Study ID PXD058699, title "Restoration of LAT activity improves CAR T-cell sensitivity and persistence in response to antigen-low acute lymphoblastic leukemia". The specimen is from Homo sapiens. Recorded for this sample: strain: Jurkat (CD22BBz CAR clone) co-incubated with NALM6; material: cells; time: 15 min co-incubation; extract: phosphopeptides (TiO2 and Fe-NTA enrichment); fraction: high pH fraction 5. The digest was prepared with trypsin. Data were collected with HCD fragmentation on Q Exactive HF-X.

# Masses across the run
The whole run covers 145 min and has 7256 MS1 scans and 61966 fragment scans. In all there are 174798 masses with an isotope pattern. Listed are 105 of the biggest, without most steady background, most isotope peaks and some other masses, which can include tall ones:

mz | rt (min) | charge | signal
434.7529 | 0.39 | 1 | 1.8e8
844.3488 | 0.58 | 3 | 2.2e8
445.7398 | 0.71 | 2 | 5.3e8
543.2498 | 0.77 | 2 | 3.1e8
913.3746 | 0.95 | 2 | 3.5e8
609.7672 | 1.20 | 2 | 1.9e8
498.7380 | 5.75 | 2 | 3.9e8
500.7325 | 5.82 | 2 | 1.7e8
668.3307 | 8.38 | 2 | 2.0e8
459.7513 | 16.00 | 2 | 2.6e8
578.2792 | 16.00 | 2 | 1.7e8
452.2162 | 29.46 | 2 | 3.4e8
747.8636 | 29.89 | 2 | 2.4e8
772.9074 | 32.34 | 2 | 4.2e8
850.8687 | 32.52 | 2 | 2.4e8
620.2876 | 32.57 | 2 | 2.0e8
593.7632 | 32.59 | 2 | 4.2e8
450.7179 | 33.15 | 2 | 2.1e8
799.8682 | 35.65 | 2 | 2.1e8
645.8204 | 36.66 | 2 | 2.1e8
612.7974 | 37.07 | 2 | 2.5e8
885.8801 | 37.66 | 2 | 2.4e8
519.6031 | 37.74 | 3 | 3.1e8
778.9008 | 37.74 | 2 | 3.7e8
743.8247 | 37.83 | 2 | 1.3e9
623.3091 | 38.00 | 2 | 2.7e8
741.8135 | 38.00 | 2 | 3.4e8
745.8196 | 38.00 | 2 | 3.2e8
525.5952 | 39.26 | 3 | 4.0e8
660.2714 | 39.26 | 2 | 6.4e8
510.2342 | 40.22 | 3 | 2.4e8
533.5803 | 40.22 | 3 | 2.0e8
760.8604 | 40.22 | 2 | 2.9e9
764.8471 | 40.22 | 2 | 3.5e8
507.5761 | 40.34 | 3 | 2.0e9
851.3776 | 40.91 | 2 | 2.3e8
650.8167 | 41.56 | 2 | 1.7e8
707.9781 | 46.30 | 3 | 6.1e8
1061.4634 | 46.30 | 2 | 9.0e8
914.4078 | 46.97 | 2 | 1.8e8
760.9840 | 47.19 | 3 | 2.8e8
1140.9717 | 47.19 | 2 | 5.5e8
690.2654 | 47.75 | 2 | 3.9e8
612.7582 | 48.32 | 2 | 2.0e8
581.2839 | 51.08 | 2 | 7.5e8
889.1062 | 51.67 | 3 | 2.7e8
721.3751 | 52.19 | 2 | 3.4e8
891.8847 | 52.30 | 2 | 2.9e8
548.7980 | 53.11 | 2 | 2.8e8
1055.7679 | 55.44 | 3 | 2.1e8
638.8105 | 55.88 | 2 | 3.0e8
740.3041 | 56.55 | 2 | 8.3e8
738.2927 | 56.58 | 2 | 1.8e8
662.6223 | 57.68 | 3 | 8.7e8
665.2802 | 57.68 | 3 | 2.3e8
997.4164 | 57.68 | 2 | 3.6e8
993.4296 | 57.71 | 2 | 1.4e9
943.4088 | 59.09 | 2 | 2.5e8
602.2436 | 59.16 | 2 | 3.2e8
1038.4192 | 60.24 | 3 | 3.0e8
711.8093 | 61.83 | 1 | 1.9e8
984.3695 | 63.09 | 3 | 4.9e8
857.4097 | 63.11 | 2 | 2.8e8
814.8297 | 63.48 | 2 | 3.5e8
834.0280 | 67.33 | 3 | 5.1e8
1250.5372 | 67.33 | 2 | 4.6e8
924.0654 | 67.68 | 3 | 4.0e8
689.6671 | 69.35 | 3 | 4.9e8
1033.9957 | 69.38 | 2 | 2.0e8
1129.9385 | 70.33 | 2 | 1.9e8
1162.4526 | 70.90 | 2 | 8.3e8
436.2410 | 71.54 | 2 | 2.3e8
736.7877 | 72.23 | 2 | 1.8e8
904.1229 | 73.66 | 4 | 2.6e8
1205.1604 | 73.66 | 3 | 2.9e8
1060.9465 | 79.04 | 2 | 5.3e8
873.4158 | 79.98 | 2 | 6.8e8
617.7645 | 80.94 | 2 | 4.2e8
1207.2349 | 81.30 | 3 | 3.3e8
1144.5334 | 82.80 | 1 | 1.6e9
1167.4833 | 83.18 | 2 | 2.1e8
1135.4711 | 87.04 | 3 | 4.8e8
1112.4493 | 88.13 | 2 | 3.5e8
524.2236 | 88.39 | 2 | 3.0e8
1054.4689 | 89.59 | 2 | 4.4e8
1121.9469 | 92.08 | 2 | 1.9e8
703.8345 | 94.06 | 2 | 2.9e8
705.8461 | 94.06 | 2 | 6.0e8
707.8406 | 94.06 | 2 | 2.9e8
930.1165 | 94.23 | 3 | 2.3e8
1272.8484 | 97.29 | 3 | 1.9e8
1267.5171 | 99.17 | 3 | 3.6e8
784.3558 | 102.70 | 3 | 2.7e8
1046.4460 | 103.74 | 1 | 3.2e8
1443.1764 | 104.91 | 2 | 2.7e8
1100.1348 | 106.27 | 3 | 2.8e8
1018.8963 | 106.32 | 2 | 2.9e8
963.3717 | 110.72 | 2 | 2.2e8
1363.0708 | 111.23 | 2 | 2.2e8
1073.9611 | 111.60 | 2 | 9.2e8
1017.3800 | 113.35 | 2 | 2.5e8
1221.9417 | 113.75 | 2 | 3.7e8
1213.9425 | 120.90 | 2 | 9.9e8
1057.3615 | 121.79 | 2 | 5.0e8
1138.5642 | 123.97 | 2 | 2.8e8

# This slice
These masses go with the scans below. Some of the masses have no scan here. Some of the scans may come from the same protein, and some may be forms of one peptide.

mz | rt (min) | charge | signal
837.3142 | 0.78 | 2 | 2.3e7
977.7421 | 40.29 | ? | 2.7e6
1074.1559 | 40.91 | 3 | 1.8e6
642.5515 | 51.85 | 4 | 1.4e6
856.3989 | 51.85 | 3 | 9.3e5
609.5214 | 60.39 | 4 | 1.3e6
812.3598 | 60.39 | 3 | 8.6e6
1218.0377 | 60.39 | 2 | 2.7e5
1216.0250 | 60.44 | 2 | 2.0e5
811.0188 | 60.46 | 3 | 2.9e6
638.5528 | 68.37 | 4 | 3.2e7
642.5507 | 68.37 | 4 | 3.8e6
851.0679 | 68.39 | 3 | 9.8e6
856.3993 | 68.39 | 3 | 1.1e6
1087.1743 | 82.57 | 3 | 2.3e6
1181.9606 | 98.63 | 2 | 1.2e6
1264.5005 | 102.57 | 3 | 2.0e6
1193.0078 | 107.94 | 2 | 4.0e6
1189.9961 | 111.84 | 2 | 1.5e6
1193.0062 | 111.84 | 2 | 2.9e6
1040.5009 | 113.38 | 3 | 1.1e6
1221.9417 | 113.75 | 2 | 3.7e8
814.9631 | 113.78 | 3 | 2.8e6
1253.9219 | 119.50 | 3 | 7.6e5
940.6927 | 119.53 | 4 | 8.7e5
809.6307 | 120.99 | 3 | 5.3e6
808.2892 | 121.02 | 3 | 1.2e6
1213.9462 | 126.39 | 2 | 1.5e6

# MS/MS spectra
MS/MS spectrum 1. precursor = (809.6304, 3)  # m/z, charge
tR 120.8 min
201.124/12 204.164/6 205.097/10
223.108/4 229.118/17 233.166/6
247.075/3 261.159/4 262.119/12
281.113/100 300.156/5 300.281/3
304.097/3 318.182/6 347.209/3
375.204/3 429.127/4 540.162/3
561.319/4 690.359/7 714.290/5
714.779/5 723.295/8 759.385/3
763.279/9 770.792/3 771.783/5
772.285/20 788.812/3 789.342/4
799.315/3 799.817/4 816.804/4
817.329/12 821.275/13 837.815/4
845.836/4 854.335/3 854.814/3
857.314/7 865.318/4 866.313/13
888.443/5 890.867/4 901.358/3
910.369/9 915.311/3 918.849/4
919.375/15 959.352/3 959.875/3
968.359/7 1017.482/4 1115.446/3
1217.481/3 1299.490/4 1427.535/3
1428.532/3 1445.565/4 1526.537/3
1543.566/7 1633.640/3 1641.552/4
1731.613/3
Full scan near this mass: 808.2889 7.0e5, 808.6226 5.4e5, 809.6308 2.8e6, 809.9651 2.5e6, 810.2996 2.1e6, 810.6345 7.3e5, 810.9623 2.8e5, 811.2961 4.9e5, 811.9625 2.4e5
Putative IDs:
  VEAK[Label:2H(4)]EES[Phospho]EES[Phospho]DEDMGFGLFD (near certain)
Source protein: Putative ribosomal protein uL10-like (RPLP0P6, Q8NHW5) (or a close relative)
Peak labels:
- 281.113: y2
- 229.118: b2
- 300.156: b3
- 561.319: b5
- 690.359: b6
- 1115.446: b9
- 1641.552: b13
- 821.275: b13++
- 915.311: b15++
- 759.385: b7-H3PO4
- 1299.490: b11-H3PO4
- 1428.532: b12-H3PO4
- 714.779: b12-H3PO4++
- 1543.566: b13-H3PO4
- 772.285: b13-H3PO4++
- 1731.613: b15-H3PO4
- 866.313: b15-H3PO4++
- 968.359: b17-H3PO4++
- 201.124: a2
- 204.164: internal AK[Label:2H(4)]
- 205.097: internal GF
- 233.166: internal LF-CO
- 247.075: internal DM
- 261.159: internal LF
- 262.119: internal GFG
- 304.097: internal DMG
- 318.182: internal FGL
- 375.204: internal GFGL

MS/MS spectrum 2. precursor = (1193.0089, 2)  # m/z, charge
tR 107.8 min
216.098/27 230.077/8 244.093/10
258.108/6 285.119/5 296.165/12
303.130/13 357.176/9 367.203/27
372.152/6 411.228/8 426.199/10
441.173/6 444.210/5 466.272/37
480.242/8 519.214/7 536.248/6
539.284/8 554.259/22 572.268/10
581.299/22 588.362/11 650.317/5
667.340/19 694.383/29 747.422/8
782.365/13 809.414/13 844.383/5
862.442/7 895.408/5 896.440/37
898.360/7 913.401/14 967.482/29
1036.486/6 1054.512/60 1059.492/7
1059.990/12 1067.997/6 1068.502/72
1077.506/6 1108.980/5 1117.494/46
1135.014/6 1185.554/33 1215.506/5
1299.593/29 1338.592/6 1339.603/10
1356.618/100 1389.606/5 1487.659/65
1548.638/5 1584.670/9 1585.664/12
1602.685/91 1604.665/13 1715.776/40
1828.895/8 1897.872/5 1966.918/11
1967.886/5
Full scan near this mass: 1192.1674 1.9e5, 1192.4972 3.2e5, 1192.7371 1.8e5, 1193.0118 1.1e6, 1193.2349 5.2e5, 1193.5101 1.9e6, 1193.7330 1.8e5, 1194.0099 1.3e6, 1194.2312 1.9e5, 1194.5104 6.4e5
Putative IDs:
  SQSSS[Phospho]LLDMGNMSASDLDVADR[Label:13C(6)] (toss-up)
  SQSS[Phospho]SLLDMGNMSASDLDVADR[Label:13C(6)] (toss-up)
The site of the modification is ambiguous.
Source protein: Exocyst complex component 1 (EXOC1, Q9NV70)
Peak labels, taking the likeliest candidate:
- 296.165: y2
- 367.203: y3
- 466.272: y4
- 581.299: y5
- 694.383: y6
- 809.414: y7
- 896.440: y8
- 967.482: y9
- 1054.512: y10
- 1185.554: y11
- 1299.593: y12
- 1356.618: y13
- 1487.659: y14
- 1602.685: y15
- 1715.776: y16
- 216.098: b2
- 303.130: b3
- 898.360: b8
- 1584.670: y15-H2O
- 1585.664: y15-NH3
- 1897.872: y18-H3PO4
- 285.119: b3-H2O
- 372.152: b4-H2O
- 572.268: b6-H3PO4

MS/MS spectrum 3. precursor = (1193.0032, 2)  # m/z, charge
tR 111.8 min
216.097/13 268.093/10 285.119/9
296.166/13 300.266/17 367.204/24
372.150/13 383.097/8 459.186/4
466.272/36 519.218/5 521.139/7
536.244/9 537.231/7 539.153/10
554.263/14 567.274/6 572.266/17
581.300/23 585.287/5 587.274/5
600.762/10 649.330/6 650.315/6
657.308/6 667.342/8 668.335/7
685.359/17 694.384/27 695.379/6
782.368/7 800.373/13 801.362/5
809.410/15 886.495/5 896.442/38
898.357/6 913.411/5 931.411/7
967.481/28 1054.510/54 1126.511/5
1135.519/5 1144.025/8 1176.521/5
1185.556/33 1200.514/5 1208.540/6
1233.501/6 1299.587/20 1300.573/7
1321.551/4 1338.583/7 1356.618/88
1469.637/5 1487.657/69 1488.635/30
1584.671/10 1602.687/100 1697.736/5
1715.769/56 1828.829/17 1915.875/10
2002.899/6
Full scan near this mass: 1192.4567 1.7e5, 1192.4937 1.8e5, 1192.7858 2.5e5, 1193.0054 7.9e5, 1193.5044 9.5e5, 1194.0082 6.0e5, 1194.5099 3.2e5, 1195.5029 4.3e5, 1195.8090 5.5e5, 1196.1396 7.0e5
Putative IDs:
  SQS[Phospho]SSLLDMGNMSASDLDVADR[Label:13C(6)] (very likely)
Source protein: Exocyst complex component 1 (EXOC1, Q9NV70)
Peak labels:
- 296.166: y2
- 367.204: y3
- 466.272: y4
- 581.300: y5
- 694.384: y6
- 809.410: y7
- 896.442: y8
- 967.481: y9
- 1054.510: y10
- 1185.556: y11
- 1299.587: y12
- 1356.618: y13
- 1487.657: y14
- 1602.687: y15
- 1715.769: y16
- 1915.875: y18
- 216.097: b2
- 383.097: b3
- 898.357: b8
- 1469.637: y14-H2O
- 1584.671: y15-H2O
- 285.119: b3-H3PO4
- 372.150: b4-H3PO4
- 459.186: b5-H3PO4
- 539.153: b5-H2O
- 572.266: b6-H3PO4
- 685.359: b7-H3PO4
- 800.373: b8-H3PO4
- 1144.025: parent-H3PO4++

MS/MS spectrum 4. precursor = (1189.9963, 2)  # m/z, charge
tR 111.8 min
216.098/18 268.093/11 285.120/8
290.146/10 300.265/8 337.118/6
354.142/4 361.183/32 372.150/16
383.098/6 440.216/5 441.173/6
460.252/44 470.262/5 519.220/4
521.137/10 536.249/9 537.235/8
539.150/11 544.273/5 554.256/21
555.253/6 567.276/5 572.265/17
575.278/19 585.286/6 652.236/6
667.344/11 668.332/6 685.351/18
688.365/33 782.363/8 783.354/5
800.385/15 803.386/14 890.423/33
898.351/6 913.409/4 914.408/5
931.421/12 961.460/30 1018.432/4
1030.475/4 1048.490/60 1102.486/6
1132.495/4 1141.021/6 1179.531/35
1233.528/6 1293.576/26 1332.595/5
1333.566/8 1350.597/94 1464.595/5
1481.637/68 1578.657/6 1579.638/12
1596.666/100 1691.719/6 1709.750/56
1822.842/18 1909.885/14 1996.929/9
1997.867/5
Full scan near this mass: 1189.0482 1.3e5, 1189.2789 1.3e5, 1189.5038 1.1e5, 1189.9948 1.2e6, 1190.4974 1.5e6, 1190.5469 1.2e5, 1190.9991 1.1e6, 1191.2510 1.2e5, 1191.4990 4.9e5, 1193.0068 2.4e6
Relative to scan 3, this peptide measures about 6.01 Da lighter. Shared peaks include scan 3's b2, b3 and b8. Shifted by that mass: that scan's y2 to 290.146, y3 to 361.183, y4 to 460.252, y5 to 575.278, y6 to 688.365.
Putative IDs:
  SQS[Phospho]SSLLDMGNMSASDLDVADR (very likely)
Source protein: Exocyst complex component 1 (EXOC1, Q9NV70)
Peak labels:
- 290.146: y2
- 361.183: y3
- 460.252: y4
- 575.278: y5
- 688.365: y6
- 803.386: y7
- 890.423: y8
- 961.460: y9
- 1048.490: y10
- 1179.531: y11
- 1293.576: y12
- 1350.597: y13
- 1481.637: y14
- 1596.666: y15
- 1709.750: y16
- 1822.842: y17
- 216.098: b2
- 383.098: b3
- 898.351: b8
- 1030.475: y10-H2O
- 1332.595: y13-H2O
- 1333.566: y13-NH3
- 1578.657: y15-H2O
- 1579.638: y15-NH3
- 285.120: b3-H3PO4
- 372.150: b4-H3PO4
- 539.150: b5-H2O
- 572.265: b6-H3PO4
- 652.236: b6-H2O
- 685.351: b7-H3PO4
- 800.385: b8-H3PO4
- 931.421: b9-H3PO4
- 1102.486: b11-H3PO4
- 1233.528: b12-H3PO4

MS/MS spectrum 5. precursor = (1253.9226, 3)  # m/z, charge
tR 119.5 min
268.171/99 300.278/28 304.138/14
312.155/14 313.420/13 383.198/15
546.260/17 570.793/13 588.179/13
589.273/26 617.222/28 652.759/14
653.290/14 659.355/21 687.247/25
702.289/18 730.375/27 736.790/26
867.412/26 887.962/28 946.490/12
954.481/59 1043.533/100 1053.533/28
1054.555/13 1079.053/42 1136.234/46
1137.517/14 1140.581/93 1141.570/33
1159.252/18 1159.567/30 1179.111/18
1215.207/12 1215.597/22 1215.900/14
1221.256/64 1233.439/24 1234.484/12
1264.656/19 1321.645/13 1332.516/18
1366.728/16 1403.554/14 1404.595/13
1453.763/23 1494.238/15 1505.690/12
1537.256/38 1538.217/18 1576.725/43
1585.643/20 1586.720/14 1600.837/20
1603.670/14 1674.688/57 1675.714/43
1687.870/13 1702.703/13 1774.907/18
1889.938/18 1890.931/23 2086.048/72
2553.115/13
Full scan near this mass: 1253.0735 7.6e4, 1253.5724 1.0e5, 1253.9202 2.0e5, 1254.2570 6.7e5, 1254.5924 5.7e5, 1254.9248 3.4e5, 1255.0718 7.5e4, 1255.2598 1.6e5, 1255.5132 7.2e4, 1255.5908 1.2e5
Putative IDs:
  ADS[Phospho]PHVSGSEADVASLAPVDSSFSLLSVSHALYDSR[Label:13C(6)] (near certain)
Source protein: GATOR2 complex protein WDR24 (WDR24, Q96S15)
Peak labels:
- 268.171: y2
- 383.198: y3
- 546.260: y4
- 659.355: y5
- 730.375: y6
- 954.481: y8
- 1053.533: y9
- 1140.581: y10
- 570.793: y10++
- 1366.728: y12
- 1453.763: y13
- 1600.837: y14
- 1687.870: y15
- 1774.907: y16
- 887.962: y16++
- 1889.938: y17
- 2086.048: y19
- 1043.533: y19++
- 1079.053: y20++
- 1179.111: y22++
- 1537.256: y30++
- 1136.234: y33+++
- 588.179: b5
- 687.247: b6
- 1233.439: b12
- 617.222: b12++
- 1332.516: b13
- 1403.554: b14
- 702.289: b14++
- 1603.670: b16
- 1674.688: b17
- 589.273: b6-H3PO4
- 653.290: b14-H3PO4++
- 736.790: b15-H2O++
- 1505.690: b16-H3PO4
- 1585.643: b16-H2O
- 1576.725: b17-H3PO4
- 1221.256: parent-H3PO4+++
- 312.155: internal PVD
- 1890.931: y17 M+1

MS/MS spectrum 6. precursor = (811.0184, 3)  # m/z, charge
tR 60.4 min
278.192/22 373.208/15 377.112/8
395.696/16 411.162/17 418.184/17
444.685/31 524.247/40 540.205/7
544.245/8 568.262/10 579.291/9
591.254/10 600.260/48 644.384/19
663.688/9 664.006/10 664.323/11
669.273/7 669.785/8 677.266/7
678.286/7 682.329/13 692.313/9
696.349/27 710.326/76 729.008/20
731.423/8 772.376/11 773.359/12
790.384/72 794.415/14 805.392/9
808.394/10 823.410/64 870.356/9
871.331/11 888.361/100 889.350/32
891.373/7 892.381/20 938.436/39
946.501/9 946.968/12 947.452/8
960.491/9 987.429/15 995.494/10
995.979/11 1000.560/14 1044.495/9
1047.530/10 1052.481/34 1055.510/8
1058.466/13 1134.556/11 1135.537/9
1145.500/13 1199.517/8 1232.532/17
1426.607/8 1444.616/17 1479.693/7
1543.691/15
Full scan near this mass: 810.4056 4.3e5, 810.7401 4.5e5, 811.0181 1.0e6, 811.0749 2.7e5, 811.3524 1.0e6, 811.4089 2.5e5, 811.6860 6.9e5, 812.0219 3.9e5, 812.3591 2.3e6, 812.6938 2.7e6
Putative IDs:
  HGTDLWIDNM[Oxidation]SSAVPNHS[Phospho]PEK (near certain)
Source protein: ADP-ribosylation factor GTPase-activating protein 2 (ARFGAP2, Q8N6H7)
Peak labels:
- 373.208: y3
- 540.205: y4
- 677.266: y5
- 888.361: y7
- 444.685: y7++
- 987.429: y8
- 1058.466: y9
- 1145.500: y10
- 1232.532: y11
- 411.162: b4
- 524.247: b5
- 710.326: b6
- 823.410: b7
- 938.436: b8
- 1052.481: b9
- 1199.517: b10
- 600.260: b10++
- 1444.616: b13
- 1543.691: b14
- 579.291: y5-H3PO4
- 790.384: y7-H3PO4
- 870.356: y7-H2O
- 871.331: y7-NH3
- 395.696: y7-H3PO4++
- 960.491: y9-H3PO4
- 1047.530: y10-H3PO4
- 1134.556: y11-H3PO4
- 692.313: b6-H2O
- 805.392: b7-H2O
- 591.254: b10-H2O++
- 678.286: b12-H2O++
- 1426.607: b13-H2O
- 1479.693: b14-CH4SO
- 682.329: a6
- 377.112: internal DNM[Oxidation]

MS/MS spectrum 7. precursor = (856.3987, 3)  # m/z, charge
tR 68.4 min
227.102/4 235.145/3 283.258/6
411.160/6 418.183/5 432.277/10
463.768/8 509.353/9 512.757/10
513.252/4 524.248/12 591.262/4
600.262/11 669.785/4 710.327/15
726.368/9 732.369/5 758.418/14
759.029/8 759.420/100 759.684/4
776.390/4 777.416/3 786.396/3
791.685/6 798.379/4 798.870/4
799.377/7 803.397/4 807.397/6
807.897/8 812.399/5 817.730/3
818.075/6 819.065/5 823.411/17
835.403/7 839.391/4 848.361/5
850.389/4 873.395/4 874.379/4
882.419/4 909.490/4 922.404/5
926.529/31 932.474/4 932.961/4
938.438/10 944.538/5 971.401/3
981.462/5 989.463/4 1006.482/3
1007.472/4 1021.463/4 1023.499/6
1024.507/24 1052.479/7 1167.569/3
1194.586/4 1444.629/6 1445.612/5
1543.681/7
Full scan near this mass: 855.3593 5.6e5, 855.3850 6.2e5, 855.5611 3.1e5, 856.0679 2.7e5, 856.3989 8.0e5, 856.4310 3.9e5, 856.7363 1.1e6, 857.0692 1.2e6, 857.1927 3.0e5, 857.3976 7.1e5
Relative to scan 6, this peptide measures about 136.14 Da heavier. The peaks in common include scan 6's b5, b6, b7, b8, b9, b10++, b13 and b14. Moved by the same mass, divided by the ion's charge: that scan's y3 to 509.353 (y4 here), y7 to 1024.507 (y8 here), y7++ to 512.757 (y8++ here).
Putative IDs:
  HGTDLWIDNM[Oxidation]SSAVPNHS[Phospho]PEK[Label:2H(4)]K[Label:2H(4)] (near certain)
Source protein: ADP-ribosylation factor GTPase-activating protein 2 (ARFGAP2, Q8N6H7)
Peak labels:
- 283.258: y2
- 509.353: y4
- 1024.507: y8
- 512.757: y8++
- 411.160: b4
- 524.248: b5
- 710.327: b6
- 823.411: b7
- 938.438: b8
- 1052.479: b9
- 600.262: b10++
- 1444.629: b13
- 1543.681: b14
- 926.529: y8-H3PO4
- 1007.472: y8-NH3
- 463.768: y8-H3PO4++
- 591.262: b10-H2O++
- 850.389: parent-H2O+++

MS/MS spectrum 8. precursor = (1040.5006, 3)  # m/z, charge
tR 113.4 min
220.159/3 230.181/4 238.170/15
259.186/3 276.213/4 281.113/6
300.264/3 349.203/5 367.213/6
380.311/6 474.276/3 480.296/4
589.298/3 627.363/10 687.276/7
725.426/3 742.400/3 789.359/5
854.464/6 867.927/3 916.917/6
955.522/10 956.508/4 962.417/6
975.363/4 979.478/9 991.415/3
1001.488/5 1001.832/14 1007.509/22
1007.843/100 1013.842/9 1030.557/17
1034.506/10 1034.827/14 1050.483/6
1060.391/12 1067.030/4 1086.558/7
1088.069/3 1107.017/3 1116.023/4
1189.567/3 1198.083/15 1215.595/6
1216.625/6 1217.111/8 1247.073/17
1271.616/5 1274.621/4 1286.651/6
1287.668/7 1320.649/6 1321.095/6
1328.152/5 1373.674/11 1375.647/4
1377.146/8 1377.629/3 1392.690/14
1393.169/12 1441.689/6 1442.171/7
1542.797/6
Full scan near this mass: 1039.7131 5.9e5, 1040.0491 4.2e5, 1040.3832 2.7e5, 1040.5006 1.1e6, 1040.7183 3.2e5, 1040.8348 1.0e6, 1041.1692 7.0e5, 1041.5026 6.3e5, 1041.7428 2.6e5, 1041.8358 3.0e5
Putative IDs:
  IR[Label:13C(6)]S[Phospho]EDEEDLGNAR[Label:13C(6)]PSAPSTLFDFLESK[Label:2H(4)] (near certain)
Source protein: Tudor domain-containing protein 3 (TDRD3, Q9H7E2)
Peak labels:
- 238.170: y2
- 367.213: y3
- 480.296: y4
- 627.363: y5
- 742.400: y6
- 1287.668: y11
- 1542.797: y14
- 1030.557: y19++
- 1088.069: y20++
- 1217.111: y22++
- 1274.621: y23++
- 276.213: b2
- 687.276: b5
- 1060.391: b8
- 789.359: b13++
- 916.917: b16++
- 1116.023: b20++
- 1189.567: b21++
- 1247.073: b22++
- 1377.146: b24++
- 220.159: y2-H2O
- 349.203: y3-H2O
- 1086.558: y9-NH3
- 1373.674: y25-H3PO4++
- 259.186: b2-NH3
- 474.276: b4-H3PO4
- 589.298: b5-H3PO4
- 962.417: b8-H3PO4
- 867.927: b16-H3PO4++
- 1050.483: b19-H2O++
- 1067.030: b20-H3PO4++
- 1107.017: b20-H2O++
- 1198.083: b22-H3PO4++
- 1271.616: b23-H3PO4++
- 1328.152: b24-H3PO4++
- 1392.690: b25-H3PO4++
- 1007.843: parent-H3PO4+++
- 1034.506: parent-H2O+++
- 1034.827: parent-NH3+++

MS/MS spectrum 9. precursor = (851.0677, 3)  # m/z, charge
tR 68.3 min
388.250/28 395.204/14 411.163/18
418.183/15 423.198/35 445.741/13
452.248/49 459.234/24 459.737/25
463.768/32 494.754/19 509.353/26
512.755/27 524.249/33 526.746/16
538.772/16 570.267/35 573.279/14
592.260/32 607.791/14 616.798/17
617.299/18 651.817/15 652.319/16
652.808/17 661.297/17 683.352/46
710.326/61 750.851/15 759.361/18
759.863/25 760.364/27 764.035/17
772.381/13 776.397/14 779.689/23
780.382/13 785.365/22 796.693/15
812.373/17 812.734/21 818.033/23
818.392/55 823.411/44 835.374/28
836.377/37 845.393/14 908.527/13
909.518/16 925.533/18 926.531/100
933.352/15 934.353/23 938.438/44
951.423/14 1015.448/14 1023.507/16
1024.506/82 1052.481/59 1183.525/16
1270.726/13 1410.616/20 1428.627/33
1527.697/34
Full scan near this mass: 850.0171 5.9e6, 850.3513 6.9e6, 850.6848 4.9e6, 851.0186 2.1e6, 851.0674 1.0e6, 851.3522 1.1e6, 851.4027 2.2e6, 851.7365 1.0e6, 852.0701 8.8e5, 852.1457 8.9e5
Compared with scan 7, the neutral mass is about 15.99 Da lighter. Recurring here: scan 7's b5, b6, b7, b8, b9, y4, y8 and y8++. Moved by the same mass, divided by the ion's charge: scan 7's b10++ to 592.260, b13 to 1428.627, b14 to 1527.697.
Putative IDs:
  HGTDLWIDNMSSAVPNHS[Phospho]PEK[Label:2H(4)]K[Label:2H(4)] (very likely)
Source protein: ADP-ribosylation factor GTPase-activating protein 2 (ARFGAP2, Q8N6H7)
Peak labels:
- 509.353: y4
- 1024.506: y8
- 512.755: y8++
- 411.163: b4
- 524.249: b5
- 710.326: b6
- 823.411: b7
- 938.438: b8
- 1052.481: b9
- 526.746: b9++
- 1183.525: b10
- 592.260: b10++
- 1428.627: b13
- 1527.697: b14
- 926.531: y8-H3PO4
- 463.768: y8-H3PO4++
- 1410.616: b13-H2O
- 845.393: parent-NH3+++

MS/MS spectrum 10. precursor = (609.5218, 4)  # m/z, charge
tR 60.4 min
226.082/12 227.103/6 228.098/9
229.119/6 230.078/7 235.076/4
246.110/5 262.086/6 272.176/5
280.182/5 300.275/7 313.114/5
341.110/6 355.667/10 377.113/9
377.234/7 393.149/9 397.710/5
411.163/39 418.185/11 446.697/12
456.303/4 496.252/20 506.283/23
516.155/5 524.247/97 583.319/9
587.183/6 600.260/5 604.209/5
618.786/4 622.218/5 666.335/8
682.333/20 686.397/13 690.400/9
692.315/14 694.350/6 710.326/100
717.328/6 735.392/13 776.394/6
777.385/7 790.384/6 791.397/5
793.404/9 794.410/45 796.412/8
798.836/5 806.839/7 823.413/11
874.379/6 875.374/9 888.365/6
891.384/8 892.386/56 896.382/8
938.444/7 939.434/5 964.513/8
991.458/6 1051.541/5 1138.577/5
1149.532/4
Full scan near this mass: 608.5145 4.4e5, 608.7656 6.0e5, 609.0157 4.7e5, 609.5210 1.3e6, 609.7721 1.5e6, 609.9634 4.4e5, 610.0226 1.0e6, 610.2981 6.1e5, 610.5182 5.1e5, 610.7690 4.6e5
Relative to scan 6, the neutral mass is about 4.02 Da heavier. Shared peaks include that scan's b4, b5, b6, b7, b8 and b10++. Moved by the same mass, divided by the ion's charge: scan 6's y3 to 377.234, y7 to 892.386, y7++ to 446.697, y8 to 991.458, y10 to 1149.532.
Putative IDs:
  HGTDLWIDNM[Oxidation]SSAVPNHS[Phospho]PEK[Label:2H(4)] (near certain)
Source protein: ADP-ribosylation factor GTPase-activating protein 2 (ARFGAP2, Q8N6H7)
Peak labels:
- 280.182: y2
- 377.234: y3
- 892.386: y7
- 446.697: y7++
- 991.458: y8
- 1149.532: y10
- 618.786: y11++
- 806.839: y14++
- 411.163: b4
- 524.247: b5
- 710.326: b6
- 355.667: b6++
- 823.413: b7
- 938.444: b8
- 600.260: b10++
- 583.319: y5-H3PO4
- 794.410: y7-H3PO4
- 874.379: y7-H2O
- 397.710: y7-H3PO4++
- 964.513: y9-H3PO4
- 1051.541: y10-H3PO4
- 1138.577: y11-H3PO4
- 393.149: b4-H2O
- 692.315: b6-H2O
- 496.252: a5
- 682.333: a6
- 227.103: internal PE
- 228.098: internal SSA-H2O
- 229.119: internal DL
- 230.078: internal DN
- 235.076: internal M[Oxidation]S
- 246.110: internal SSA
- 262.086: internal NM[Oxidation]
- 377.113: internal DNM[Oxidation]

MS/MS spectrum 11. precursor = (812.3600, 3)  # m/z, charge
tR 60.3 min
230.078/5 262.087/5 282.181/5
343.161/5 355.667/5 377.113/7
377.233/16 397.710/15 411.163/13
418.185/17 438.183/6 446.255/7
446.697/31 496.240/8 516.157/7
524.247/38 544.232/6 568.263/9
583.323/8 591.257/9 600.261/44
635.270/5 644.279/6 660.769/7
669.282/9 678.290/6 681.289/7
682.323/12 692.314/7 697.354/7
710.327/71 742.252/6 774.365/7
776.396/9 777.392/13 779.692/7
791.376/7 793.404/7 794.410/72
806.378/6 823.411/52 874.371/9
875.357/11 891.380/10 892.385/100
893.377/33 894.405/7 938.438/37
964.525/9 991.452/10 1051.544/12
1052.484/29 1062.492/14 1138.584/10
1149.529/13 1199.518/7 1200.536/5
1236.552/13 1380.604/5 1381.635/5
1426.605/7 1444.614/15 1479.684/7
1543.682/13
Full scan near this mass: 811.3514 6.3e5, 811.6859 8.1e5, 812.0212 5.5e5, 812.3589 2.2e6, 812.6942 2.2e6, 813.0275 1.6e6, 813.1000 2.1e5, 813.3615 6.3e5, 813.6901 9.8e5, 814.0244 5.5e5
The same neutral mass as scan 10, at another charge and at about the same time. Recurring here: that scan's b7, b8, b10++, y3, y7, y7++, y8 and y10.
Putative IDs:
  HGTDLWIDNM[Oxidation]SSAVPNHS[Phospho]PEK[Label:2H(4)] (near certain)
Source protein: ADP-ribosylation factor GTPase-activating protein 2 (ARFGAP2, Q8N6H7)
Peak labels:
- 377.233: y3
- 544.232: y4
- 681.289: y5
- 892.385: y7
- 446.697: y7++
- 991.452: y8
- 1062.492: y9
- 1149.529: y10
- 1236.552: y11
- 411.163: b4
- 524.247: b5
- 710.327: b6
- 355.667: b6++
- 823.411: b7
- 938.438: b8
- 1052.484: b9
- 1199.518: b10
- 600.261: b10++
- 1444.614: b13
- 1543.682: b14
- 446.255: y4-H3PO4
- 697.354: y6-H3PO4
- 794.410: y7-H3PO4
- 874.371: y7-H2O
- 875.357: y7-NH3
- 397.710: y7-H3PO4++
- 438.183: y7-NH3++
- 1051.544: y10-H3PO4
- 1138.584: y11-H3PO4
- 692.314: b6-H2O
- 591.257: b10-H2O++
- 635.270: b11-NH3++
- 678.290: b12-H2O++
- 1426.605: b13-H2O
- 1479.684: b14-CH4SO
- 230.078: internal DN
- 262.087: internal NM[Oxidation]
- 343.161: internal IDN
- 377.113: internal DNM[Oxidation]
- 516.157: internal PNHS[Phospho]
- 742.252: internal PNHS[Phospho]PE

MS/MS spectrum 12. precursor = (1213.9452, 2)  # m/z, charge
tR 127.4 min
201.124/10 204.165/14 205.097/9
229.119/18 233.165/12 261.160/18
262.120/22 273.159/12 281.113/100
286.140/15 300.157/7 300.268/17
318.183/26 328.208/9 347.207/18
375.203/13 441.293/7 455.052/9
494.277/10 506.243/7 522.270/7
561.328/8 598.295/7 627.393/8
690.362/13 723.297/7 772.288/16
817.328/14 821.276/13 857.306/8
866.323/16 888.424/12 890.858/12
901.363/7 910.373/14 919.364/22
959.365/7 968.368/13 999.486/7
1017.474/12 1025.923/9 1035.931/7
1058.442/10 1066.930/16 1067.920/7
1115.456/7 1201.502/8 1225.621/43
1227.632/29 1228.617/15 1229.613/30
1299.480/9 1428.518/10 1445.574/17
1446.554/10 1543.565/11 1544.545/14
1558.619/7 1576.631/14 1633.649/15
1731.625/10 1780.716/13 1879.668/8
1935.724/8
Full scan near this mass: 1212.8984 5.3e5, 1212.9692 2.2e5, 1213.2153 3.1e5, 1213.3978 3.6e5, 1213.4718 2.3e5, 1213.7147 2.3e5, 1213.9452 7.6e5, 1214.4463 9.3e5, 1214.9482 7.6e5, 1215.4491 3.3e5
Same neutral mass as scan 1, at another charge, but 7 min later. Recurring here: scan 1's b2, b3, b5, b6, b9, b13++ and y2.
Putative IDs:
  VEAK[Label:2H(4)]EES[Phospho]EES[Phospho]DEDMGFGLFD (near certain)
Source protein: Putative ribosomal protein uL10-like (RPLP0P6, Q8NHW5) (or a close relative)
Peak labels:
- 281.113: y2
- 598.295: y5
- 901.363: y8
- 229.119: b2
- 300.157: b3
- 561.328: b5
- 690.362: b6
- 1115.456: b9
- 821.276: b13++
- 888.424: b8-H3PO4
- 1017.474: b9-H3PO4
- 1299.480: b11-H3PO4
- 1428.518: b12-H3PO4
- 1543.565: b13-H3PO4
- 772.288: b13-H3PO4++
- 1731.625: b15-H3PO4
- 866.323: b15-H3PO4++
- 1935.724: b17-H3PO4
- 968.368: b17-H3PO4++
- 201.124: a2
- 262.120: internal GFG
- 318.183: internal FGL
- 375.203: internal GFGL

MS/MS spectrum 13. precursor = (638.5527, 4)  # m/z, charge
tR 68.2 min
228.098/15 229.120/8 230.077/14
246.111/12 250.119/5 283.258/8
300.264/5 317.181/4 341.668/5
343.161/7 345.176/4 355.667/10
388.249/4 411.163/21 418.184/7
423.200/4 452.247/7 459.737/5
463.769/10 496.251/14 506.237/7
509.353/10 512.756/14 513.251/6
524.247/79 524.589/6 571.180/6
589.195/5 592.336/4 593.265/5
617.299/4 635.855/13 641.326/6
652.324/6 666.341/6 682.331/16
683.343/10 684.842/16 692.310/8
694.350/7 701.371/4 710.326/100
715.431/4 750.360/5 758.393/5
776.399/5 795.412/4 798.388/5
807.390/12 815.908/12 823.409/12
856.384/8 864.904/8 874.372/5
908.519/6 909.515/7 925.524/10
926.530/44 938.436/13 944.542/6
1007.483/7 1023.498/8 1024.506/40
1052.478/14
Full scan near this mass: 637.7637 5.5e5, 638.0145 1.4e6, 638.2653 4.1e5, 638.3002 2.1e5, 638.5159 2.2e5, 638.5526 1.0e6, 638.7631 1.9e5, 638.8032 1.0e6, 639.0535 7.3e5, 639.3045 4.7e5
The same neutral mass as scan 9, in a different charge state and at about the same time. The peaks in common include that scan's b5, b6, b7, b8, b9, y4, y8 and y8++.
Putative IDs:
  HGTDLWIDNMSSAVPNHS[Phospho]PEK[Label:2H(4)]K[Label:2H(4)] (near certain)
Source protein: ADP-ribosylation factor GTPase-activating protein 2 (ARFGAP2, Q8N6H7)
Peak labels:
- 283.258: y2
- 509.353: y4
- 1024.506: y8
- 512.756: y8++
- 641.326: y11++
- 684.842: y12++
- 750.360: y13++
- 807.390: y14++
- 864.904: y15++
- 411.163: b4
- 524.247: b5
- 710.326: b6
- 355.667: b6++
- 823.409: b7
- 938.436: b8
- 1052.478: b9
- 715.431: y6-H3PO4
- 926.530: y8-H3PO4
- 1007.483: y8-NH3
- 463.769: y8-H3PO4++
- 592.336: y11-H3PO4++
- 635.855: y12-H3PO4++
- 701.371: y13-H3PO4++
- 758.393: y14-H3PO4++
- 815.908: y15-H3PO4++
- 856.384: y15-NH3++
- 506.237: b5-H2O
- 692.310: b6-H2O
- 496.251: a5
- 682.331: a6
- 795.412: a7
- 229.120: internal DL
- 230.077: internal DN
- 343.161: internal IDN
- 345.176: internal SSAV

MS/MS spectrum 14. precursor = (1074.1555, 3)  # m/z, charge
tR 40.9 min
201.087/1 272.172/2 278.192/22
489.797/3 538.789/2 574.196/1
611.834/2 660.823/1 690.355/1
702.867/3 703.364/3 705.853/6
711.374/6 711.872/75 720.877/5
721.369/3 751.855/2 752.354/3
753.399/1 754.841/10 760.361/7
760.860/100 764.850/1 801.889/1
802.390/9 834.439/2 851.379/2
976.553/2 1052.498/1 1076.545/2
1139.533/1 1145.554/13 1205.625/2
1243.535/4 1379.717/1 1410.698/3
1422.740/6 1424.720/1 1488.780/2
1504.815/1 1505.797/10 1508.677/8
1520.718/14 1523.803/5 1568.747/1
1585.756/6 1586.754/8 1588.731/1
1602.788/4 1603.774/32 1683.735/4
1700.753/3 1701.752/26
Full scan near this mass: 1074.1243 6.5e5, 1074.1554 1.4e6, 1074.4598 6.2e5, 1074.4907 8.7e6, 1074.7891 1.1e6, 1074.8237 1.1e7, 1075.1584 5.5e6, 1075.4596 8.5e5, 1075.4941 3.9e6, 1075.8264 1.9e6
Putative IDs: no confident match

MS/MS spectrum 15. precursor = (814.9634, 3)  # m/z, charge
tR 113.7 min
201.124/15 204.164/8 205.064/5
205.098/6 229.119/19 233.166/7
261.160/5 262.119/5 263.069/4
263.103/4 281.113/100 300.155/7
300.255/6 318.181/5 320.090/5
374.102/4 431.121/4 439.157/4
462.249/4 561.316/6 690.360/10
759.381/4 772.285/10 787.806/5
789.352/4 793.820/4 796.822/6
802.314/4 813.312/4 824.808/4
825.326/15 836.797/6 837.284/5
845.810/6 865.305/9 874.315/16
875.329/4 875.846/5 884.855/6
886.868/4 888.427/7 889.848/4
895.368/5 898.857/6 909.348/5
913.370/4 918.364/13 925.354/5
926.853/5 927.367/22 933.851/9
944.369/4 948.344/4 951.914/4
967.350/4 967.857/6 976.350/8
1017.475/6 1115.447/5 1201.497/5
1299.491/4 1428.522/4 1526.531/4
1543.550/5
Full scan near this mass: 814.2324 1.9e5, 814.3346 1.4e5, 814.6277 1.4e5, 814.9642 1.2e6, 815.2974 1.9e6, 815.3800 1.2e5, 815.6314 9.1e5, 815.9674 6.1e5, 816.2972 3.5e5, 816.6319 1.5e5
Relative to scan 12, this peptide measures about 15.99 Da heavier. Recurring here: that scan's b2, b3, b5, b6, b9 and y2.
Putative IDs:
  VEAK[Label:2H(4)]EES[Phospho]EES[Phospho]DEDM[Oxidation]GFGLFD (near certain)
Source protein: Putative ribosomal protein uL10-like (RPLP0P6, Q8NHW5) (or a close relative)
Peak labels:
- 281.113: y2
- 229.119: b2
- 300.155: b3
- 561.316: b5
- 690.360: b6
- 1115.447: b9
- 263.103: y2-H2O
- 759.381: b7-H3PO4
- 888.427: b8-H3PO4
- 1017.475: b9-H3PO4
- 1299.491: b11-H3PO4
- 1428.522: b12-H3PO4
- 1543.550: b13-H3PO4
- 772.285: b13-H3PO4++
- 845.810: b14-H3PO4++
- 874.315: b15-H3PO4++
- 976.350: b17-H3PO4++
- 201.124: a2
- 204.164: internal AK[Label:2H(4)]
- 205.064: internal M[Oxidation]G
- 205.098: internal GF
- 233.166: internal LF-CO
- 261.160: internal LF
- 262.119: internal GFG
- 263.069: internal DM[Oxidation]
- 318.181: internal FGL
- 320.090: internal DM[Oxidation]G
- 462.249: internal EAK[Label:2H(4)]E

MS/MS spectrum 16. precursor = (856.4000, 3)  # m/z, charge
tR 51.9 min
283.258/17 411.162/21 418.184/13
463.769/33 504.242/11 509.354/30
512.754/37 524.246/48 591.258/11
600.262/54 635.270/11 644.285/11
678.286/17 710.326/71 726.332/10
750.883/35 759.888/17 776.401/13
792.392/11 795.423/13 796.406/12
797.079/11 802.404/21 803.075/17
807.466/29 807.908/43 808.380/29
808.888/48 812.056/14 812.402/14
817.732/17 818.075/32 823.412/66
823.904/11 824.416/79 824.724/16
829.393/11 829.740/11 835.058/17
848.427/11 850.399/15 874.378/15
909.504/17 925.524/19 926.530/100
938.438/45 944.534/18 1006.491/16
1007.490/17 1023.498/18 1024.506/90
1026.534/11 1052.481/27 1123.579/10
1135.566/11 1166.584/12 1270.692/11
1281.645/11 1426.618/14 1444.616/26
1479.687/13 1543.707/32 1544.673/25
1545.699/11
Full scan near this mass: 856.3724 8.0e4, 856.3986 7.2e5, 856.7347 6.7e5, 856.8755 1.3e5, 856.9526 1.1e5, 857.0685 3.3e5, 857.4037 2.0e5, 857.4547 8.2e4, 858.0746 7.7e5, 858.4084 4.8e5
The same precursor as scan 7, but 17 min earlier. Recurring here: scan 7's b8, b9, b10++, b13, y2, y4, y8 and y8++.
Putative IDs:
  HGTDLWIDNM[Oxidation]SSAVPNHS[Phospho]PEK[Label:2H(4)]K[Label:2H(4)] (near certain)
Source protein: ADP-ribosylation factor GTPase-activating protein 2 (ARFGAP2, Q8N6H7)
Peak labels:
- 283.258: y2
- 509.354: y4
- 1024.506: y8
- 512.754: y8++
- 1123.579: y9
- 1281.645: y11
- 411.162: b4
- 524.246: b5
- 710.326: b6
- 823.412: b7
- 938.438: b8
- 1052.481: b9
- 600.262: b10++
- 1444.616: b13
- 926.530: y8-H3PO4
- 1006.491: y8-H2O
- 1007.490: y8-NH3
- 463.769: y8-H3PO4++
- 504.242: y8-NH3++
- 1270.692: y12-H3PO4
- 823.904: y15-H3PO4++
- 1166.584: y21-H3PO4++
- 591.258: b10-H2O++
- 635.270: b11-NH3++
- 678.286: b12-H2O++
- 1426.618: b13-H2O
- 1479.687: b14-CH4SO
- 850.399: parent-H2O+++

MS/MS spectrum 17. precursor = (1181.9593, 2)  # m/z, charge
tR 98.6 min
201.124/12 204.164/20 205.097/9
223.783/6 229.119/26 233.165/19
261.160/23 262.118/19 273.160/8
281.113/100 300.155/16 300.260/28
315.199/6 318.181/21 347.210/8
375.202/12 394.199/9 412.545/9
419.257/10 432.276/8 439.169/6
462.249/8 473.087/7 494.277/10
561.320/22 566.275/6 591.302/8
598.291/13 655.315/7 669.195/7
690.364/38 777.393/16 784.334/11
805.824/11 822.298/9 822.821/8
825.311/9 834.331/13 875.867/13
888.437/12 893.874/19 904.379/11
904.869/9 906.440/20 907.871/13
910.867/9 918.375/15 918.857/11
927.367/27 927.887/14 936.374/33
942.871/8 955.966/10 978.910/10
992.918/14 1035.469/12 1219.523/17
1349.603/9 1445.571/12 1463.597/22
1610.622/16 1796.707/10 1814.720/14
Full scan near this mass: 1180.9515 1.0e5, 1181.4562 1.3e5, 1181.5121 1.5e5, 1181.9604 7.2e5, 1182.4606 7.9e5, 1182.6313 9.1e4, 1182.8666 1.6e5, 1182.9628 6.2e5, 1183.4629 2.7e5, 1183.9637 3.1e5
Relative to scan 15, this peptide measures about 79.96 Da lighter. The peaks in common include that scan's b2, b3, b5, b6 and y2. Moved by the same mass: scan 15's b9 to 1035.469.
Putative IDs:
  VEAK[Label:2H(4)]EESEES[Phospho]DEDM[Oxidation]GFGLFD (near certain)
Source protein: Putative ribosomal protein uL10-like (RPLP0P6, Q8NHW5) (or a close relative)
Peak labels:
- 281.113: y2
- 394.199: y3
- 598.291: y5
- 655.315: y6
- 229.119: b2
- 300.155: b3
- 432.276: b4
- 561.320: b5
- 690.364: b6
- 777.393: b7
- 906.440: b8
- 1035.469: b9
- 784.334: y7-H2O
- 888.437: b8-H2O
- 1219.523: b11-H3PO4
- 1463.597: b13-H3PO4
- 1610.622: b14-H3PO4
- 805.824: b14-H3PO4++
- 834.331: b15-H3PO4++
- 1814.720: b16-H3PO4
- 907.871: b16-H3PO4++
- 936.374: b17-H3PO4++
- 992.918: b18-H3PO4++
- 201.124: a2
- 204.164: internal AK[Label:2H(4)]
- 205.097: internal GF
- 233.165: internal LF-CO
- 261.160: internal LF
- 262.118: internal GFG
- 318.181: internal FGL
- 375.202: internal GFGL
- 462.249: internal EAK[Label:2H(4)]E

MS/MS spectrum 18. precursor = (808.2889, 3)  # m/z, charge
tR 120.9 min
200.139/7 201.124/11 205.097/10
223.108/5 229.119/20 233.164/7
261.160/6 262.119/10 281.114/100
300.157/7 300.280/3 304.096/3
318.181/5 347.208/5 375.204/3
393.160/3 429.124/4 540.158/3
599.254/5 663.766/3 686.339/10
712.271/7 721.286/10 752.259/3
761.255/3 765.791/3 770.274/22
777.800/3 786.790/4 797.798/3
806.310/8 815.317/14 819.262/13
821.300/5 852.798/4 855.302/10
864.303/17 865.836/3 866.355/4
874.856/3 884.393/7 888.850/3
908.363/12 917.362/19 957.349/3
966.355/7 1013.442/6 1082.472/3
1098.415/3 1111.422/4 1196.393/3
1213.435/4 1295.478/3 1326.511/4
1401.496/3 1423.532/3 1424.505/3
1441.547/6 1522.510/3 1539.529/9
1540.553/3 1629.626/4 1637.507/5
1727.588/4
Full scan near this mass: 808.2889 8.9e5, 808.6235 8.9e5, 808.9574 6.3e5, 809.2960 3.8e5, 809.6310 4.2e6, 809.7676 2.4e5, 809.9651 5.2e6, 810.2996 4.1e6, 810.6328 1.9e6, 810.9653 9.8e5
Against scan 1, the neutral mass is about 4.02 Da lighter. Recurring here: scan 1's b2, b3 and y2. Shifted by that mass, divided by the ion's charge: scan 1's b6 to 686.339, b9 to 1111.422, b13 to 1637.507, b13++ to 819.262.
Putative IDs:
  VEAKEES[Phospho]EES[Phospho]DEDMGFGLFD (near certain)
Source protein: Putative ribosomal protein uL10-like (RPLP0P6, Q8NHW5) (or a close relative)
Peak labels:
- 281.114: y2
- 229.119: b2
- 300.157: b3
- 686.339: b6
- 1111.422: b9
- 1637.507: b13
- 819.262: b13++
- 884.393: b8-H3PO4
- 1013.442: b9-H3PO4
- 1295.478: b11-H3PO4
- 1424.505: b12-H3PO4
- 1539.529: b13-H3PO4
- 770.274: b13-H3PO4++
- 1727.588: b15-H3PO4
- 864.303: b15-H3PO4++
- 966.355: b17-H3PO4++
- 201.124: a2
- 200.139: internal AK
- 205.097: internal GF
- 233.164: internal LF-CO
- 261.160: internal LF
- 262.119: internal GFG
- 304.096: internal DMG
- 318.181: internal FGL
- 375.204: internal GFGL
- 393.160: internal MGFG

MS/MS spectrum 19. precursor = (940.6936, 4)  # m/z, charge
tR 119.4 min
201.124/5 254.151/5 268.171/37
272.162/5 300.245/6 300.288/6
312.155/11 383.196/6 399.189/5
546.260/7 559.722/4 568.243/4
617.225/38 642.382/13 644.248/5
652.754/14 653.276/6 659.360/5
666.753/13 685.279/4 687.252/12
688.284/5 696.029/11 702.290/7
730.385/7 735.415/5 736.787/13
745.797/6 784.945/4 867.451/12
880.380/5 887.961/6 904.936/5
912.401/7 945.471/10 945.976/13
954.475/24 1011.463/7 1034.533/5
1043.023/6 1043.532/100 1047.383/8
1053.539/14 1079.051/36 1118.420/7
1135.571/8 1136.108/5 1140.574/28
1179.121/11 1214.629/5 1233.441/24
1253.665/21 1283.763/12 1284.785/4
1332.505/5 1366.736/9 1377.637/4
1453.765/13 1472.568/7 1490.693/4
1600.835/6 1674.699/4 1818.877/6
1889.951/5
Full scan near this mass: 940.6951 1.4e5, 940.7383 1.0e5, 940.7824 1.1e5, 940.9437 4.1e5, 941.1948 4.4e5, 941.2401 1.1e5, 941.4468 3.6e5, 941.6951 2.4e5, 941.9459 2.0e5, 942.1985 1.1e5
The same neutral mass as scan 5, in a different charge state and at about the same time. The peaks in common include that scan's y12, y13, y14, y16++, y17, y19++, y20++ and y22++.
Putative IDs:
  ADS[Phospho]PHVSGSEADVASLAPVDSSFSLLSVSHALYDSR[Label:13C(6)] (very likely)
Source protein: GATOR2 complex protein WDR24 (WDR24, Q96S15)
Peak labels:
- 268.171: y2
- 383.196: y3
- 546.260: y4
- 730.385: y6
- 867.451: y7
- 954.475: y8
- 1053.539: y9
- 1140.574: y10
- 1253.665: y11
- 1366.736: y12
- 1453.765: y13
- 1600.835: y14
- 887.961: y16++
- 1889.951: y17
- 945.471: y17++
- 1043.532: y19++
- 696.029: y19+++
- 1079.051: y20++
- 1135.571: y21++
- 1179.121: y22++
- 1214.629: y23++
- 687.252: b6
- 1047.383: b10
- 1118.420: b11
- 559.722: b11++
- 1233.441: b12
- 617.225: b12++
- 1332.505: b13
- 666.753: b13++
- 702.290: b14++
- 745.797: b15++
- 1674.699: b17
- 1034.533: y19-H2O++
- 568.243: b12-H3PO4++
- 1472.568: b15-H2O
- 736.787: b15-H2O++
- 201.124: internal SL
- 254.151: internal ASL-H2O
- 272.162: internal ASL
- 312.155: internal PVD
- 399.189: internal PVDS
- 945.976: y17++ M+1

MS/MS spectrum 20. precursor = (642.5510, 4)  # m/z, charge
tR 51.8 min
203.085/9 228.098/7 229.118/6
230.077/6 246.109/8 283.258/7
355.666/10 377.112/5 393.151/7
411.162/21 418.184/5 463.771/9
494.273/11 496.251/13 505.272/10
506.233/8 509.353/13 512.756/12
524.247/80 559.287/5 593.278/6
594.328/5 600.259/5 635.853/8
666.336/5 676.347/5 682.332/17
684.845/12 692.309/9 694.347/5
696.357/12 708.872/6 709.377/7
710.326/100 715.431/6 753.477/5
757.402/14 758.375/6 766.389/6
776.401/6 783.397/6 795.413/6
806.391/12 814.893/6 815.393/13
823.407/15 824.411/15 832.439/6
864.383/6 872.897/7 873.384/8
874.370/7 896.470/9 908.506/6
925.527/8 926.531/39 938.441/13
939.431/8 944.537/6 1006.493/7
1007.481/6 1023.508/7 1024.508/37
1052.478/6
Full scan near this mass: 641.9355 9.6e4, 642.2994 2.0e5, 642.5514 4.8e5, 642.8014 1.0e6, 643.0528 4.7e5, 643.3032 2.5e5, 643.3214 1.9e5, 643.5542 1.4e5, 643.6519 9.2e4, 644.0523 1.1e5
The same neutral mass as scan 7, at another charge, but 17 min earlier. The peaks in common include that scan's b7, b8, b9, b10++, y2, y4, y8 and y8++.
Putative IDs:
  HGTDLWIDNM[Oxidation]SSAVPNHS[Phospho]PEK[Label:2H(4)]K[Label:2H(4)] (near certain)
Source protein: ADP-ribosylation factor GTPase-activating protein 2 (ARFGAP2, Q8N6H7)
Peak labels:
- 283.258: y2
- 509.353: y4
- 676.347: y5
- 1024.508: y8
- 512.756: y8++
- 684.845: y12++
- 872.897: y15++
- 411.162: b4
- 524.247: b5
- 710.326: b6
- 355.666: b6++
- 823.407: b7
- 938.441: b8
- 1052.478: b9
- 600.259: b10++
- 715.431: y6-H3PO4
- 926.531: y8-H3PO4
- 1006.493: y8-H2O
- 1007.481: y8-NH3
- 463.771: y8-H3PO4++
- 635.853: y12-H3PO4++
- 709.377: y13-H3PO4++
- 766.389: y14-H3PO4++
- 864.383: y15-NH3++
- 393.151: b4-H2O
- 506.233: b5-H2O
- 692.309: b6-H2O
- 496.251: a5
- 682.332: a6
- 795.413: a7
- 228.098: internal SSA-H2O
- 229.118: internal DL
- 230.077: internal DN
- 246.109: internal SSA
- 377.112: internal DNM[Oxidation]
- 824.411: b7 M+1

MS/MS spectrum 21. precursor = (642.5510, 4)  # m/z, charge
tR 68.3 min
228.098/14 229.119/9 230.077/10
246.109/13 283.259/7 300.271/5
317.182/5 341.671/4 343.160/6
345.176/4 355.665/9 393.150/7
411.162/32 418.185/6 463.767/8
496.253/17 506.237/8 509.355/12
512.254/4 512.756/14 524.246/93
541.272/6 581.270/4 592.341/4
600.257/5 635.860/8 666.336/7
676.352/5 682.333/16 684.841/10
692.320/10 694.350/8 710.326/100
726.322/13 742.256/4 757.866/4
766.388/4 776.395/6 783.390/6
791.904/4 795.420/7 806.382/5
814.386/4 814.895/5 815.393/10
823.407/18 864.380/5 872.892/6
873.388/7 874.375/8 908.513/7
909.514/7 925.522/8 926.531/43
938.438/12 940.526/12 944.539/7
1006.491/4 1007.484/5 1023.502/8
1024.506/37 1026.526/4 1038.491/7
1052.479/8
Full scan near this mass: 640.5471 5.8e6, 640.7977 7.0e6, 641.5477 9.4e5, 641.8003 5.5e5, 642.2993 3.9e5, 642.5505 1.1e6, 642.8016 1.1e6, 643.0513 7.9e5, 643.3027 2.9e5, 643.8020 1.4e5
The same precursor as scan 20, but 17 min later. Shared peaks include scan 20's b10++, y2, y4, y5, y8, y8++, y12++ and y15++.
Putative IDs:
  HGTDLWIDNM[Oxidation]SSAVPNHS[Phospho]PEK[Label:2H(4)]K[Label:2H(4)] (near certain)
Source protein: ADP-ribosylation factor GTPase-activating protein 2 (ARFGAP2, Q8N6H7)
Peak labels:
- 283.259: y2
- 509.355: y4
- 676.352: y5
- 1024.506: y8
- 512.756: y8++
- 684.841: y12++
- 872.892: y15++
- 411.162: b4
- 524.246: b5
- 710.326: b6
- 355.665: b6++
- 823.407: b7
- 938.438: b8
- 1052.479: b9
- 600.257: b10++
- 926.531: y8-H3PO4
- 1006.491: y8-H2O
- 1007.484: y8-NH3
- 463.767: y8-H3PO4++
- 592.341: y11-H3PO4++
- 635.860: y12-H3PO4++
- 766.388: y14-H3PO4++
- 806.382: y14-H2O++
- 864.380: y15-NH3++
- 393.150: b4-H2O
- 506.237: b5-H2O
- 692.320: b6-H2O
- 496.253: a5
- 682.333: a6
- 795.420: a7
- 228.098: internal SSA-H2O
- 229.119: internal DL
- 230.077: internal DN
- 246.109: internal SSA
- 343.160: internal IDN
- 345.176: internal SSAV
- 742.256: internal PNHS[Phospho]PE
- 873.388: y15++ M+1

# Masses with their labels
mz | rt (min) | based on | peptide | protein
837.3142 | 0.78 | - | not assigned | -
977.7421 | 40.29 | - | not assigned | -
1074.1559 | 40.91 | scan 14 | not assigned | -
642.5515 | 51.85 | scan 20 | HGTDLWIDNM[Oxidation]SSAVPNHS[Phospho]PEK[Label:2H(4)]K[Label:2H(4)] | ARFGAP2
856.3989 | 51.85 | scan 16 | HGTDLWIDNM[Oxidation]SSAVPNHS[Phospho]PEK[Label:2H(4)]K[Label:2H(4)] | ARFGAP2
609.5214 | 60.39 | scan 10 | HGTDLWIDNM[Oxidation]SSAVPNHS[Phospho]PEK[Label:2H(4)] | ARFGAP2
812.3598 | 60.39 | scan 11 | HGTDLWIDNM[Oxidation]SSAVPNHS[Phospho]PEK[Label:2H(4)] | ARFGAP2
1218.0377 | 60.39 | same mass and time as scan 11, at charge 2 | HGTDLWIDNM[Oxidation]SSAVPNHS[Phospho]PEK[Label:2H(4)] | ARFGAP2
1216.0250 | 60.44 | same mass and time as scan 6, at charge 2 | HGTDLWIDNM[Oxidation]SSAVPNHS[Phospho]PEK | ARFGAP2
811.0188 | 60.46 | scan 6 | HGTDLWIDNM[Oxidation]SSAVPNHS[Phospho]PEK | ARFGAP2
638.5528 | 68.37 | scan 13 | HGTDLWIDNMSSAVPNHS[Phospho]PEK[Label:2H(4)]K[Label:2H(4)] | ARFGAP2
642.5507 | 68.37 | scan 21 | HGTDLWIDNM[Oxidation]SSAVPNHS[Phospho]PEK[Label:2H(4)]K[Label:2H(4)] | ARFGAP2
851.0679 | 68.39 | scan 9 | HGTDLWIDNMSSAVPNHS[Phospho]PEK[Label:2H(4)]K[Label:2H(4)] | ARFGAP2
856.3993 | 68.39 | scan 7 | HGTDLWIDNM[Oxidation]SSAVPNHS[Phospho]PEK[Label:2H(4)]K[Label:2H(4)] | ARFGAP2
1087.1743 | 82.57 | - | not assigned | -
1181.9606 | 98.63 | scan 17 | VEAK[Label:2H(4)]EESEES[Phospho]DEDM[Oxidation]GFGLFD | RPLP0P6 (or a close relative)
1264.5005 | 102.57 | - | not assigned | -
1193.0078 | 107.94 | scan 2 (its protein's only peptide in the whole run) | SQSSS[Phospho]LLDMGNMSASDLDVADR[Label:13C(6)] (site uncertain) | EXOC1 (rests on one peptide)
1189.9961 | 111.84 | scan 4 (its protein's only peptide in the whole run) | SQS[Phospho]SSLLDMGNMSASDLDVADR | EXOC1 (rests on one peptide)
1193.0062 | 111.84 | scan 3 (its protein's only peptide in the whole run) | SQS[Phospho]SSLLDMGNMSASDLDVADR[Label:13C(6)] | EXOC1 (rests on one peptide)
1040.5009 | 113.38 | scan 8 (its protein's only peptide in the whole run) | IR[Label:13C(6)]S[Phospho]EDEEDLGNAR[Label:13C(6)]PSAPSTLFDFLESK[Label:2H(4)] | TDRD3 (rests on one peptide)
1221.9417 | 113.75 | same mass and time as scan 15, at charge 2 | VEAK[Label:2H(4)]EES[Phospho]EES[Phospho]DEDM[Oxidation]GFGLFD | RPLP0P6 (or a close relative)
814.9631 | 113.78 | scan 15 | VEAK[Label:2H(4)]EES[Phospho]EES[Phospho]DEDM[Oxidation]GFGLFD | RPLP0P6 (or a close relative)
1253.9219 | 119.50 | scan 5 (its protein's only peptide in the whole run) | ADS[Phospho]PHVSGSEADVASLAPVDSSFSLLSVSHALYDSR[Label:13C(6)] | WDR24 (rests on one peptide)
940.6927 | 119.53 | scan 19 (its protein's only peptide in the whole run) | ADS[Phospho]PHVSGSEADVASLAPVDSSFSLLSVSHALYDSR[Label:13C(6)] | WDR24 (rests on one peptide)
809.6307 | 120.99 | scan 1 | VEAK[Label:2H(4)]EES[Phospho]EES[Phospho]DEDMGFGLFD | RPLP0P6 (or a close relative)
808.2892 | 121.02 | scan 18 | VEAKEES[Phospho]EES[Phospho]DEDMGFGLFD | RPLP0P6 (or a close relative)
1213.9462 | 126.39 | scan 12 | VEAK[Label:2H(4)]EES[Phospho]EES[Phospho]DEDMGFGLFD | RPLP0P6 (or a close relative)

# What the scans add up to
- Scans 6, 7, 9, 10, 11, 13, 16, 20 and 21: 2 peptides of ADP-ribosylation factor GTPase-activating protein 2 (ARFGAP2, Q8N6H7). These scans cover residues 129-150 of its 521 residues.